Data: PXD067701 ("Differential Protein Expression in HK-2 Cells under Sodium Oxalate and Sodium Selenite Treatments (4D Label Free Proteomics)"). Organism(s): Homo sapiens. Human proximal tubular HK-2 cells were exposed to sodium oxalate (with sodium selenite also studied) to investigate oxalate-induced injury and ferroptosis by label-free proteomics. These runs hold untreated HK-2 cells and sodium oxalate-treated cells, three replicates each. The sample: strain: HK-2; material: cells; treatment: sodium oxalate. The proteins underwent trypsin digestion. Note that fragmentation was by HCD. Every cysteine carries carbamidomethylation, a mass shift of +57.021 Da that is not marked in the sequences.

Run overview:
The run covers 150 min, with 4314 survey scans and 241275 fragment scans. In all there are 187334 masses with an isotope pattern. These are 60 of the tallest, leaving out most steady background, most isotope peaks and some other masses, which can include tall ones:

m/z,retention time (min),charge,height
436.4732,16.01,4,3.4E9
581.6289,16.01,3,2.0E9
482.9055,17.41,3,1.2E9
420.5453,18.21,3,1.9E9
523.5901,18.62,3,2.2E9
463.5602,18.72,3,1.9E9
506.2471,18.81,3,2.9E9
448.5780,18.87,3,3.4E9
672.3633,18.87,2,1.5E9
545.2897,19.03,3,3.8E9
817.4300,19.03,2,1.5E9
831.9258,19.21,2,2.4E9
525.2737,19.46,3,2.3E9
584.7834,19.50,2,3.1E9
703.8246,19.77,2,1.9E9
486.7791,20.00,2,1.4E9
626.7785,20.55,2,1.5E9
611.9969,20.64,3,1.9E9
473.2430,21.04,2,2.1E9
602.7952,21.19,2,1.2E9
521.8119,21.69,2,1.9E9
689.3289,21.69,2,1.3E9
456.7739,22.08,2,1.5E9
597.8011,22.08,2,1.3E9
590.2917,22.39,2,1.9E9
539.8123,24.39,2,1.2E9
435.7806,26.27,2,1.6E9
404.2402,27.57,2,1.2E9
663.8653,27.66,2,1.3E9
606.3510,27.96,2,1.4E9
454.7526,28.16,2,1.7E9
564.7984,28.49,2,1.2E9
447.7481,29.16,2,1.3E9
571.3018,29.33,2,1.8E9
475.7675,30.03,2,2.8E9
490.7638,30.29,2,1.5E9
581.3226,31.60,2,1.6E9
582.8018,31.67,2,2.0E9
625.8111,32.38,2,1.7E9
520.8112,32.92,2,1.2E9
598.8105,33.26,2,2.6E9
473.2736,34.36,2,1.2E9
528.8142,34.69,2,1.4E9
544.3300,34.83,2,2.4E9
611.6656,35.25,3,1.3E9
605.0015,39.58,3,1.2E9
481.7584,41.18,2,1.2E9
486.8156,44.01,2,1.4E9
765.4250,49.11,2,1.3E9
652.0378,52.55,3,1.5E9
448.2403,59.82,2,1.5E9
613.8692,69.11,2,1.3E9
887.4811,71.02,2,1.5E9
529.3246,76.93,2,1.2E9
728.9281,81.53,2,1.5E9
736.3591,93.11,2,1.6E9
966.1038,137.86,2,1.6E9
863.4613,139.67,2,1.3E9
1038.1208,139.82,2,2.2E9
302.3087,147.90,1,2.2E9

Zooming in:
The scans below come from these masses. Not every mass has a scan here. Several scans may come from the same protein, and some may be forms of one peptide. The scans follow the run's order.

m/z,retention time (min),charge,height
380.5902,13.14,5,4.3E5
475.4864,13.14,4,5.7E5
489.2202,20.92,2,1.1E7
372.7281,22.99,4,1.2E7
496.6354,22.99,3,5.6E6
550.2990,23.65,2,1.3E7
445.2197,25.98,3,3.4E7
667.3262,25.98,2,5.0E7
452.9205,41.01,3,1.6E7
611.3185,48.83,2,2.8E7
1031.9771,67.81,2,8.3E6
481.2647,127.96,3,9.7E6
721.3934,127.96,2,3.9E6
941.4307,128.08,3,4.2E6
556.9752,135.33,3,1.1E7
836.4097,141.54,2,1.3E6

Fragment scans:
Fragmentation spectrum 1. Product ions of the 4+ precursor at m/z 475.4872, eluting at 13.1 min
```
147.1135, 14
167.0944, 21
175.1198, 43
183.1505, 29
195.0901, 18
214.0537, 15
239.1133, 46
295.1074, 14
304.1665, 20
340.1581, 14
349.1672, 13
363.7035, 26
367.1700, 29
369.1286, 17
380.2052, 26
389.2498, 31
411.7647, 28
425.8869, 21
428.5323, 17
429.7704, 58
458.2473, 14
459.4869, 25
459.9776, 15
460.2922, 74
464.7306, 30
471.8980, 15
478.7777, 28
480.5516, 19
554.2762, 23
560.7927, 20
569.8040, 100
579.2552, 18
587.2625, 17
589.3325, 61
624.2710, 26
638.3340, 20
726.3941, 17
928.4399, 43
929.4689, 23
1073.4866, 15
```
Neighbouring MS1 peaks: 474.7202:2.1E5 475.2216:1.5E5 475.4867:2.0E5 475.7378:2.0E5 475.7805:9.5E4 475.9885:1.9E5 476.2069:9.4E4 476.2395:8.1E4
Annotation: y1 +R 175.1198; y3 +TL 389.2498; y4 +A 460.2922; y5 +E 589.3325; y6 +H 726.3941; y6++ 363.7035; y8 +SD 928.4399; y8++ 464.7306; y10++ +PI 569.8040; y10+++ 380.2052; y11++ +H 638.3340; y11+++ 425.8869; y14+++ +M(ox)TH 554.2762; b2 +TH 239.1133; b5 +M(ox)TH 624.2710; b10++ 587.2625; b12+++ +HE 480.5516; y10-H2O++ 560.7927
Top candidate: THM(ox)THHPISDHEATLR - 0.99
Source protein: HLA class I histocompatibility antigen, A alpha chain (HLA-A, P04439) (or a close relative)

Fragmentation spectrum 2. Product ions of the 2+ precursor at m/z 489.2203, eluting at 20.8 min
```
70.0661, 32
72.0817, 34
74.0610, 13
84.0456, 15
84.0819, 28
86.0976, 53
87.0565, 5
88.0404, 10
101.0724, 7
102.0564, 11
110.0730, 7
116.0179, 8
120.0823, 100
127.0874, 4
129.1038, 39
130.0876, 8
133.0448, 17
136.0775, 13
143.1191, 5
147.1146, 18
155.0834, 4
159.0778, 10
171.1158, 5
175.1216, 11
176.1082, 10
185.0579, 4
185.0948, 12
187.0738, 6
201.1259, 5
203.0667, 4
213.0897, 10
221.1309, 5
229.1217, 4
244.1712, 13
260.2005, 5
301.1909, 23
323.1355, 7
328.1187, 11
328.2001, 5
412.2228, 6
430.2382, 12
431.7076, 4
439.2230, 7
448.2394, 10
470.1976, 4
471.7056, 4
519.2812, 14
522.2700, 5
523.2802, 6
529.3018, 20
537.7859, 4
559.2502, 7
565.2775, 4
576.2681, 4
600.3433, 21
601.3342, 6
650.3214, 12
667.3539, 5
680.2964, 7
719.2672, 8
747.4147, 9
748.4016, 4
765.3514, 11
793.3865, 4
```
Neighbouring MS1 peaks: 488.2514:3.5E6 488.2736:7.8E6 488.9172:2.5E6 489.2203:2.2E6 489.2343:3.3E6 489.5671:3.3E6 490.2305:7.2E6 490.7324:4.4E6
Annotation: y1 +R 175.1216; y3 +LC 448.2394; y4 +A 519.2812; y5 +M 650.3214; y6 +D 765.3514; y7++ +P 431.7076; b2 +DP 213.0897; b3 +D 328.1187; a1 88.0404; a2 185.0948; Imm-P 70.0661; Imm-L/I 86.0976; Imm-C(cam) 133.0448
Top candidate: DPDMALCR - 0.65
Source protein: Procollagen-lysine,2-oxoglutarate 5-dioxygenase 2 (PLOD2, O00469), if the peptide is right

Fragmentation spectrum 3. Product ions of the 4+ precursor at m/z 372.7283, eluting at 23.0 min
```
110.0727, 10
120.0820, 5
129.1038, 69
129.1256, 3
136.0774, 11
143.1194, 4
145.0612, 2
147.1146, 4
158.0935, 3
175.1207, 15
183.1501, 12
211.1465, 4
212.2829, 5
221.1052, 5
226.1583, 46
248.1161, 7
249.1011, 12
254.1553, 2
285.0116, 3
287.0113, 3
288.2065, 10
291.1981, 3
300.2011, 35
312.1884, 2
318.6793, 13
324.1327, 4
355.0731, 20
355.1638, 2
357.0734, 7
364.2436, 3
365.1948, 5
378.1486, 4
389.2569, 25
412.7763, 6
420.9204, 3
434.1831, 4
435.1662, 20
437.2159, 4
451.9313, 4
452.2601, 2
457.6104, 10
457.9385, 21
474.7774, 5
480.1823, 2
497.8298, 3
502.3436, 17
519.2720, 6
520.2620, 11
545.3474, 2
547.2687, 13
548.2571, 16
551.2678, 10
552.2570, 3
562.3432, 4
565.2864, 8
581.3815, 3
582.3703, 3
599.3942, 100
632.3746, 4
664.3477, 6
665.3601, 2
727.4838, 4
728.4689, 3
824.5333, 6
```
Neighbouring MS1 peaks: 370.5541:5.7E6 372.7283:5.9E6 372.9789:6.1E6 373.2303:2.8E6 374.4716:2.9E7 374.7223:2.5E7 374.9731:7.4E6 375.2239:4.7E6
Annotation: y1 +R 175.1207; y2 +L 288.2065; y3 +T 389.2569; y4 +L 502.3436; y5 +P 599.3942; y5++ 300.2011; y6 +K 727.4838; y6++ 364.2436; y7 +P 824.5333; y7++ 412.7763; y9++ +GL 497.8298; y10++ +E 562.3432; y11+++ +H 420.9204; b3 +VQH 365.1948; b5 +EG 551.2678; b6 +L 664.3477; y1-NH3 158.0935; y5-H2O 581.3815; y5-NH3 582.3703; y5-H2O++ 291.1981; internal-LP-CO 183.1501; internal-LP 211.1465; internal-PK 226.1583; internal-HEG 324.1327; internal-HEGL 437.2159; Imm-H 110.0727
Top candidate: VQHEGLPKPLTLR - 0.99
Source protein: HLA class I histocompatibility antigen, A alpha chain (HLA-A, P04439) (or a close relative)

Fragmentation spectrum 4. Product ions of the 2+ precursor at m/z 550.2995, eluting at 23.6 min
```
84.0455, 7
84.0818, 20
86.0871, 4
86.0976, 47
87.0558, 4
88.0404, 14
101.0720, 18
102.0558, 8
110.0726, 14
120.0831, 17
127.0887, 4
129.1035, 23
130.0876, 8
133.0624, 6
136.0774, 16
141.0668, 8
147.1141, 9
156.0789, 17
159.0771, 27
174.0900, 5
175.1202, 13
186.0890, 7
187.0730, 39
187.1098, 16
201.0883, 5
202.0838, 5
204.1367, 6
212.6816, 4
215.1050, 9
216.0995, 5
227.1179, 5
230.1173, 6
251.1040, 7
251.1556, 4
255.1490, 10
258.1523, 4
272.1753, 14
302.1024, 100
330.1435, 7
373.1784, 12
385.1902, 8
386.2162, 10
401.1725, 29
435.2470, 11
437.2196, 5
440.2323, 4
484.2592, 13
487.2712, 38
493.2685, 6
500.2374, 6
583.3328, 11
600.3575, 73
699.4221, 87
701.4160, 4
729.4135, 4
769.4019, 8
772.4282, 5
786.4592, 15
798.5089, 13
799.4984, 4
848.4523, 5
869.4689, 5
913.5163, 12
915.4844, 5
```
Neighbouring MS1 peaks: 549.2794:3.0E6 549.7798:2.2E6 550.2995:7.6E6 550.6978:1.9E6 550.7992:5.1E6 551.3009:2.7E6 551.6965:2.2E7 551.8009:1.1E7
Annotation: y1 +R 175.1202; y2 +P 272.1753; y3 +N 386.2162; y4 +T 487.2712; y5 +L 600.3575; y6 +V 699.4221; y8 +DV 913.5163; b2 +DA 187.0730; b3 +D 302.1024; b4 +V 401.1725; b5 +V 500.2374; y2-NH3 255.1490; y5-NH3 583.3328; y9-NH3++ 484.2592; a1 88.0404; a2 159.0771; a4 373.1784; internal-DV-CO 187.1098; internal-DV 215.1050; internal-TN 216.0995; Imm-L/I 86.0976; Imm-N 87.0558
Top candidate: DADVVLTNPR - 0.99
Source protein: Procollagen-lysine,2-oxoglutarate 5-dioxygenase 2 (PLOD2, O00469)

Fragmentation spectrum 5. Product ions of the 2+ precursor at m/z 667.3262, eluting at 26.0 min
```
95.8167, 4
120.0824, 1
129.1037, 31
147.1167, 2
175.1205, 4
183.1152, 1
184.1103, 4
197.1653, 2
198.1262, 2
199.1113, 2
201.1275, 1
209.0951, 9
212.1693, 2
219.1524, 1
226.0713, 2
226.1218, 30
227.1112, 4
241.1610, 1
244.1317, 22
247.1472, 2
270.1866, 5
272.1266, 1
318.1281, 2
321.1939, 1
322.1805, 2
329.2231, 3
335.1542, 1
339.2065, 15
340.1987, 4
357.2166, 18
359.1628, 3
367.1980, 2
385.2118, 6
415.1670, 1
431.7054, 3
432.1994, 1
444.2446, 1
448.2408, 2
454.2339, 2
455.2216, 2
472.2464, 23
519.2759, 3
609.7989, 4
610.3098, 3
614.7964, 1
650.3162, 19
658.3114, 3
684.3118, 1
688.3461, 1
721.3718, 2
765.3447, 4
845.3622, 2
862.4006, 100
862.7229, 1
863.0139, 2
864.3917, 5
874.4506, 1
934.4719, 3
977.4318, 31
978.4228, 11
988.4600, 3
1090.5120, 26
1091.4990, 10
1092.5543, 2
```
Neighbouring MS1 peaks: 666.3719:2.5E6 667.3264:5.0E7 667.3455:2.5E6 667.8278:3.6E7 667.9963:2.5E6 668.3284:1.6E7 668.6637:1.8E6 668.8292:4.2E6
Annotation: y1 +R 175.1205; y2 +C 335.1542; y3 +L 448.2408; y4 +A 519.2759; y5 +M 650.3162; y6 +D 765.3447; y7 +P 862.4006; y7++ 431.7054; y8 +D 977.4318; y9 +L 1090.5120; y10++ +K 609.7989; b2 +DK 244.1317; b3 +L 357.2166; b4 +D 472.2464; y2-NH3 318.1281; y7-NH3 845.3622; b2-H2O 226.1218; b3-H2O 339.2065; b4-H2O 454.2339; b4-NH3 455.2216; a3 329.2231; prec-H2O++ 658.3114; internal-PDMA 415.1670
Top candidate: DKLDPDMALCR - 0.99
Source protein: Procollagen-lysine,2-oxoglutarate 5-dioxygenase 2 (PLOD2, O00469)

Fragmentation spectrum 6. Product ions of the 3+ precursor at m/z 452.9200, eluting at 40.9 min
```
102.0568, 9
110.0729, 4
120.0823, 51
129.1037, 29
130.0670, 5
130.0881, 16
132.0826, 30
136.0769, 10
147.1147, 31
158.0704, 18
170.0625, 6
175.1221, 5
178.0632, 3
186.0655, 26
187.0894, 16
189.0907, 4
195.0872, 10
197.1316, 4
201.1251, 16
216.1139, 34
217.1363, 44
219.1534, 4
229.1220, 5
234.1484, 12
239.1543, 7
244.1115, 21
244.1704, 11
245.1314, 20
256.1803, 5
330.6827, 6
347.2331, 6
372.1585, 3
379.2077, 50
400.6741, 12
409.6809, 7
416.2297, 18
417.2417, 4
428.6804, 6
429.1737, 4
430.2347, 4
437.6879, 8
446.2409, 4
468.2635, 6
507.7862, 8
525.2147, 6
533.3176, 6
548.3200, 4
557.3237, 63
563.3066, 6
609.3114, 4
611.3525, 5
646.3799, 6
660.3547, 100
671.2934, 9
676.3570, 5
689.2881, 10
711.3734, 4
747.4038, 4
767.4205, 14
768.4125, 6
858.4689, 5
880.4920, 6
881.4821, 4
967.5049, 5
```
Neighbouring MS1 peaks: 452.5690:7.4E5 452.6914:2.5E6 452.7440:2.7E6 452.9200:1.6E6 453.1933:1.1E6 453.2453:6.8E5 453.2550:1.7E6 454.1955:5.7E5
Annotation: y1 +K 147.1147; y2 +S 234.1484; y3 +L 347.2331; y6 +LGE 646.3799; y8 +PD 858.4689; y9++ +R 507.7862; y10++ +V 557.3237; b2 +GW 244.1115; b6 711.3734; b8 +LG 881.4821; y1-H2O 129.1037; y1-NH3 130.0881; y10-H2O++ 548.3200; a2 216.1139; internal-VRPD 468.2635; Imm-E 102.0568
Top candidate: GWVRPDLGELSK - 0.99
Source protein: NADH dehydrogenase [ubiquinone] 1 alpha subcomplex subunit 8 (NDUFA8, P51970)

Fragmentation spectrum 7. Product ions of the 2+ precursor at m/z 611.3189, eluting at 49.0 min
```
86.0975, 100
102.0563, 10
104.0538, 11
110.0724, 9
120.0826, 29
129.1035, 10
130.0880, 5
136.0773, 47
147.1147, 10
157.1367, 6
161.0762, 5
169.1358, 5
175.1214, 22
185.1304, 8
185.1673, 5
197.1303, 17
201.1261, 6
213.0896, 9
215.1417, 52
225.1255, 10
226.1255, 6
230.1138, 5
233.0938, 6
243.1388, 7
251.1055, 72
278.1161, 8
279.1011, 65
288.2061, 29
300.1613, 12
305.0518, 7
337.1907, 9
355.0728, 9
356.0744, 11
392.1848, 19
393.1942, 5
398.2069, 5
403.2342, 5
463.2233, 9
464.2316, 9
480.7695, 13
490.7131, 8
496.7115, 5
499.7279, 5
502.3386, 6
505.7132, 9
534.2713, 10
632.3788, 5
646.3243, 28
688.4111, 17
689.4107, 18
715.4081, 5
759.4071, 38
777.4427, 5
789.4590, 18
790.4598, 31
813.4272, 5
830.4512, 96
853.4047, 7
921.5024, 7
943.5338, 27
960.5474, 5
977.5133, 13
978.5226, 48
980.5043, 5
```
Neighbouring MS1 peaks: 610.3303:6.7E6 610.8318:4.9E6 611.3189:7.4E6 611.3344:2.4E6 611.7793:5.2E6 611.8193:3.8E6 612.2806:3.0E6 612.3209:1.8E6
Annotation: y1 +R 175.1214; y2 +L 288.2061; y3 +D 403.2342; y5 +NE 646.3243; y6 +L 759.4071; y7 +A 830.4512; y8 +I 943.5338; b2 +DY 279.1011; b3 +I 392.1848; b4 +A 463.2233; y7-NH3 813.4272; a2 251.1055; internal-IA-CO 157.1367; internal-IA 185.1304; Imm-L/I 86.0975; Imm-E 102.0563; Imm-Y 136.0773
Top candidate: DYIALNEDLR - 0.95
Source protein: HLA class I histocompatibility antigen, A alpha chain (HLA-A, P04439) (or a close relative)

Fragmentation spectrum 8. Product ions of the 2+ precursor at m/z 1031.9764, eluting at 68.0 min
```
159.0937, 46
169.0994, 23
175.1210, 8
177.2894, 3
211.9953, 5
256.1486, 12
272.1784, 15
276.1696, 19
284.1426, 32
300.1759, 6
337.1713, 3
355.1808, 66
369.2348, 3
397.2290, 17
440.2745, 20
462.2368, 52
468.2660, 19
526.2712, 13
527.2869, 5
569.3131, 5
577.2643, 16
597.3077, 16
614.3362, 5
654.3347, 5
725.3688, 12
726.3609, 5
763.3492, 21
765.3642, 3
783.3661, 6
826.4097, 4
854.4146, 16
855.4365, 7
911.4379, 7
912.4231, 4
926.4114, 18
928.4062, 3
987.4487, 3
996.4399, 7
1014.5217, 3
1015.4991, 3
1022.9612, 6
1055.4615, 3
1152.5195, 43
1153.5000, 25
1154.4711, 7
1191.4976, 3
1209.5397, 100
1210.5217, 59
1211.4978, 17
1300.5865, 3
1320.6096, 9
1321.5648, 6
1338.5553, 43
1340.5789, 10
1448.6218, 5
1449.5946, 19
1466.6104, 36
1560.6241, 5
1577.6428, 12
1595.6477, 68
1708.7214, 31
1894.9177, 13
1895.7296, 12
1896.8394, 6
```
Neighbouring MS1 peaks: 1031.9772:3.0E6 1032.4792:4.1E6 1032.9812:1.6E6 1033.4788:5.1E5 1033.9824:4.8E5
Annotation: y1 +R 175.1210; y2 +T 276.1696; b2 +PW 284.1426; b3 +I 397.2290; b4 +E 526.2712; b5 +Q 654.3347; b6-H2O 765.3642; a2 256.1486; a3 369.2348; prec-H2O++ 1022.9612; Imm-W 159.0937
Top candidate: PWIEQEGPEYWDQETR - 0.70
Source protein: HLA class I histocompatibility antigen, A alpha chain (HLA-A, P04439), if the peptide is right

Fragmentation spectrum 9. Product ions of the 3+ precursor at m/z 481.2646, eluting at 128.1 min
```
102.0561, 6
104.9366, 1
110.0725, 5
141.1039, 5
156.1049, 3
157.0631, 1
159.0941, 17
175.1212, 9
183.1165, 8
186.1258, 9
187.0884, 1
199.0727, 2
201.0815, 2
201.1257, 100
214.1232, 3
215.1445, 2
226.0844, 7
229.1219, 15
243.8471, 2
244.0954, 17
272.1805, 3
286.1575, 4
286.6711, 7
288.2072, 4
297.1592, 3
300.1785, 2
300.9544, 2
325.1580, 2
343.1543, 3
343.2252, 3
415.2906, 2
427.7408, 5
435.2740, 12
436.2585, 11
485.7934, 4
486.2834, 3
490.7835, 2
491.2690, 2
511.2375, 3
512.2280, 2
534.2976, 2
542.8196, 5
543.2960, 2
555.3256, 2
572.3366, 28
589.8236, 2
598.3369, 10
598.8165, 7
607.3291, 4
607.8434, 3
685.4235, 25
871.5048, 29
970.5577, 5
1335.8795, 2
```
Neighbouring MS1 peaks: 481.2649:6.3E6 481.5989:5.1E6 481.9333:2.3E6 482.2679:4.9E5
Annotation: y1 +R 175.1212; y2 +I 288.2072; y3 +F 435.2740; y4 +H 572.3366; y4++ 286.6711; y5 +L 685.4235; y6 +W 871.5048; y6++ 436.2585; y7 +V 970.5577; y7++ 485.7934; y8++ +N 542.8196; y9++ +E 607.3291; b2 +DL 229.1219; y6-NH3++ 427.7408; y8-NH3++ 534.2976; y9-H2O++ 598.3369; y9-NH3++ 598.8165; a2 201.1257; internal-NV-CO 186.1258; internal-NV 214.1232; internal-EN-H2O 226.0844; internal-EN 244.0954; internal-VW 286.1575; Imm-E 102.0561; Imm-H 110.0725; Imm-W 159.0941
Top candidate: DLENVWLHFIR - 0.99
Source protein: Procollagen-lysine,2-oxoglutarate 5-dioxygenase 2 (PLOD2, O00469)

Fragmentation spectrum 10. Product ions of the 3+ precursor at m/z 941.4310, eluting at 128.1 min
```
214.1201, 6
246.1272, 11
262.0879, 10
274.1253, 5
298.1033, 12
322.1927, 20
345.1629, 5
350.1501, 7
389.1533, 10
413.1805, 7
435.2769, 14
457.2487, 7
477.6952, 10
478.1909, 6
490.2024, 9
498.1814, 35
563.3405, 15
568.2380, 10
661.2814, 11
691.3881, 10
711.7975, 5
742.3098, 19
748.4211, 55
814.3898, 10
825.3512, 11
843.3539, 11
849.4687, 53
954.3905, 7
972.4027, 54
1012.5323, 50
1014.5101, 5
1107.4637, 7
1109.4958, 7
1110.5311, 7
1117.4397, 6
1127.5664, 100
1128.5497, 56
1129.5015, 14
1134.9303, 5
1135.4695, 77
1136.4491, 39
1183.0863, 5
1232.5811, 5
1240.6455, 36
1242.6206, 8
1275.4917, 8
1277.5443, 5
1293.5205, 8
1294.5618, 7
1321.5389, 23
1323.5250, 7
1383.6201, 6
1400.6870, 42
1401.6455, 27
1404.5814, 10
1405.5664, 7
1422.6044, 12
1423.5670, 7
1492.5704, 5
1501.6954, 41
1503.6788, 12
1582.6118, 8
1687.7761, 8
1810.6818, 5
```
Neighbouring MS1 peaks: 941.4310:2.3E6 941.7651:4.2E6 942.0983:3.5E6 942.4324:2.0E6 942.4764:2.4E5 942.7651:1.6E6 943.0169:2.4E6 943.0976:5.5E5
Annotation: y2 +FR 322.1927; y3 +L 435.2769; y4 +Q 563.3405; y5 +Q 691.3881; y6 +G 748.4211; y7 +T 849.4687; y8 +Y 1012.5323; y9 +D 1127.5664; y10 +I 1240.6455; y11 +C 1400.6870; y13 +WT 1687.7761; b2 +HC 298.1033; b4 +AE 498.1814; b6 +PF 742.3098; b7 +T 843.3539; b8 +E 972.4027; b9 +Y 1135.4695; b9++ 568.2380; b10 +W 1321.5389; b10++ 661.2814; b11 +T 1422.6044; b11++ 711.7975; b12 +C 1582.6118; y9-NH3 1110.5311; b7-H2O 825.3512; b7-H2O++ 413.1805; b8-H2O 954.3905; b8-H2O++ 477.6952; b9-H2O 1117.4397; b11-H2O 1404.5814; a9 1107.4637; internal-TC 262.0879; internal-CI 274.1253; internal-CID 389.1533; internal-TCID 490.2024
Top candidate: HCAEPFTEYWTCIDYTGQQLFR - 0.99
Source protein: NADH dehydrogenase [ubiquinone] 1 alpha subcomplex subunit 8 (NDUFA8, P51970)

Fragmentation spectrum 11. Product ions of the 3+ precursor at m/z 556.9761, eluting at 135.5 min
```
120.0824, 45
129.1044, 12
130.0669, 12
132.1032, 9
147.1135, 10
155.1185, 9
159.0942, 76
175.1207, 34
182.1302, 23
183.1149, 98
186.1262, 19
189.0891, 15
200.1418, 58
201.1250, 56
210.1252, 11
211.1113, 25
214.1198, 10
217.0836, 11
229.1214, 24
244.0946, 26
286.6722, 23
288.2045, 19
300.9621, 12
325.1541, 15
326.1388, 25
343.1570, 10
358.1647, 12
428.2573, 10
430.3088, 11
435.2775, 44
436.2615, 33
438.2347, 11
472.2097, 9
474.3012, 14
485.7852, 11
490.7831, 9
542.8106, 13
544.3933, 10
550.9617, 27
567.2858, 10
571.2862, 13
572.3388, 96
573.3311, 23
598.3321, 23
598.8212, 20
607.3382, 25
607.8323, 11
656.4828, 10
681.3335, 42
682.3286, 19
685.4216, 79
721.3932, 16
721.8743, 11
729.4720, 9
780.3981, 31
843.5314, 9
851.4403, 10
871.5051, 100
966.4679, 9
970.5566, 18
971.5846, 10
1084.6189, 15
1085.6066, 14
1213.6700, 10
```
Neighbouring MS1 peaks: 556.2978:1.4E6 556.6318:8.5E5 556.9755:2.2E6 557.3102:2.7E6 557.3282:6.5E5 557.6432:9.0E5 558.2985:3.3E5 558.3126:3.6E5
Compared with scan 9, the neutral mass is about 227.13 Da heavier. Recurring here: scan 9's y4++, y5, y6, y6++, y7, y7++, y8++ and y9++.
Annotation: y1 +R 175.1207; y2 +I 288.2045; y3 +F 435.2775; y4 +H 572.3388; y4++ 286.6722; y5 +L 685.4216; y6 +W 871.5051; y6++ 436.2615; y7 +V 970.5566; y7++ 485.7852; y8 +N 1084.6189; y8++ 542.8106; y9 +E 1213.6700; y9++ 607.3382; y11++ +DL 721.3932; y9-H2O++ 598.3321; y9-NH3++ 598.8212; b2-H2O 210.1252; b2-NH3 211.1113; b3-H2O 325.1541; b3-NH3 326.1388; b4-H2O 438.2347; b5-H2O 567.2858; b6-H2O 681.3335; b7-H2O 780.3981; b8-H2O 966.4679; a2 200.1418; prec-H2O+++ 550.9617; internal-NV-CO 186.1262; internal-DL-CO 201.1250; internal-NV 214.1198; internal-DL 229.1214; internal-EN 244.0946; internal-DLE 358.1647; internal-DLEN 472.2097; Imm-F 120.0824; Imm-W 159.0942
Top candidate: QVDLENVWLHFIR - 0.99
Source protein: Procollagen-lysine,2-oxoglutarate 5-dioxygenase 2 (PLOD2, O00469)

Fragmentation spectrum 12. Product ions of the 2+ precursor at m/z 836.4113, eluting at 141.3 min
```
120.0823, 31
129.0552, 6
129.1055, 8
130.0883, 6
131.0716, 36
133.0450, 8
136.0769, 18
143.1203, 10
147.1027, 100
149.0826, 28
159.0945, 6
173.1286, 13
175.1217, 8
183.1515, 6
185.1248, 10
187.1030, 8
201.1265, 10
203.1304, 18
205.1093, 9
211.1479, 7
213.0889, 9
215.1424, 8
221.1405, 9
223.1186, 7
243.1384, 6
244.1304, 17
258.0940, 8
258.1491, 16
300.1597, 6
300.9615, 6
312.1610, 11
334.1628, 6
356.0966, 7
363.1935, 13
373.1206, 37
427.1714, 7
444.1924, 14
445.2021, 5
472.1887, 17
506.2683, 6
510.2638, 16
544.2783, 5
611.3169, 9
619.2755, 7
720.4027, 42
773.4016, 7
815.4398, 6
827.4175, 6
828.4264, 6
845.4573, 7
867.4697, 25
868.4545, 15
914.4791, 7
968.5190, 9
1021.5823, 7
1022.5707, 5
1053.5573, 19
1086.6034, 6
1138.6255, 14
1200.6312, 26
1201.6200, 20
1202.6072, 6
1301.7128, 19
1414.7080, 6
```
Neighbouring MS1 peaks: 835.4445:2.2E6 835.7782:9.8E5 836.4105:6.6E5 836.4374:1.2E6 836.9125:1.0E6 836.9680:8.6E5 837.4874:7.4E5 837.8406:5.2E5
Annotation: y3 +SEK 363.1935; y4 +F 510.2638; y6 +PI 720.4027; y7 +F 867.4697; y8 +W 1053.5573; y9 +F 1200.6312; y11 +DV 1414.7080; b2 +CP 258.0940; b3 +D 373.1206; b4 +V 472.1887; y1-H2O 129.1055; y1-NH3 130.0883; y2-H2O 258.1491; a1 133.0450; prec-H2O++ 827.4175; internal-PDV 312.1610; Imm-F 120.0823; Imm-W 159.0945
Top candidate: CPDVFWFPIFSEK - 0.99
Source protein: Procollagen-lysine,2-oxoglutarate 5-dioxygenase 2 (PLOD2, O00469)

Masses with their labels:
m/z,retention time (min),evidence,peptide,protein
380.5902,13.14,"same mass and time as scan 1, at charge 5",THM(ox)THHPISDHEATLR,HLA-A (or a close relative)
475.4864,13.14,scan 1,THM(ox)THHPISDHEATLR,HLA-A (or a close relative)
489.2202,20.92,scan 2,DPDMALCR (uncertain),"PLOD2, if the peptide is right"
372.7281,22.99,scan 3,VQHEGLPKPLTLR,HLA-A (or a close relative)
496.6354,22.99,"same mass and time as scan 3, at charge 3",VQHEGLPKPLTLR,HLA-A (or a close relative)
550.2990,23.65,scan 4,DADVVLTNPR,PLOD2
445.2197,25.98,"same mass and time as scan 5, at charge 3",DKLDPDMALCR,PLOD2
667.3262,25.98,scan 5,DKLDPDMALCR,PLOD2
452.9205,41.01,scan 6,GWVRPDLGELSK,NDUFA8
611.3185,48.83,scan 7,DYIALNEDLR,HLA-A (or a close relative)
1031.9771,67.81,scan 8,PWIEQEGPEYWDQETR (uncertain),"HLA-A, if the peptide is right"
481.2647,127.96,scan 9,DLENVWLHFIR,PLOD2
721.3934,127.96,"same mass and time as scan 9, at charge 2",DLENVWLHFIR,PLOD2
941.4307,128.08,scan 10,HCAEPFTEYWTCIDYTGQQLFR,NDUFA8
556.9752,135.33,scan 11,QVDLENVWLHFIR,PLOD2
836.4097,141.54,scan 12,CPDVFWFPIFSEK,PLOD2

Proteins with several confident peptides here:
- Scans 1, 3 and 7: 3 peptides of HLA class I histocompatibility antigen, A alpha chain (HLA-A, P04439). These scans cover residues 146-155, 211-226 and 285-297 of its 365 residues. Each could also come from a close relative. Scan 8 may belong here too.
- Scans 4, 5, 9, 11 and 12: 5 peptides of Procollagen-lysine,2-oxoglutarate 5-dioxygenase 2 (PLOD2, O00469). These scans cover residues 392-401, 485-495, 562-574 and 615-627 of its 737 residues. Scan 2 may belong here too.
- Scans 6 and 10: 2 peptides of NADH dehydrogenase [ubiquinone] 1 alpha subcomplex subunit 8 (NDUFA8, P51970). These scans cover residues 77-98 and 116-127 of its 172 residues.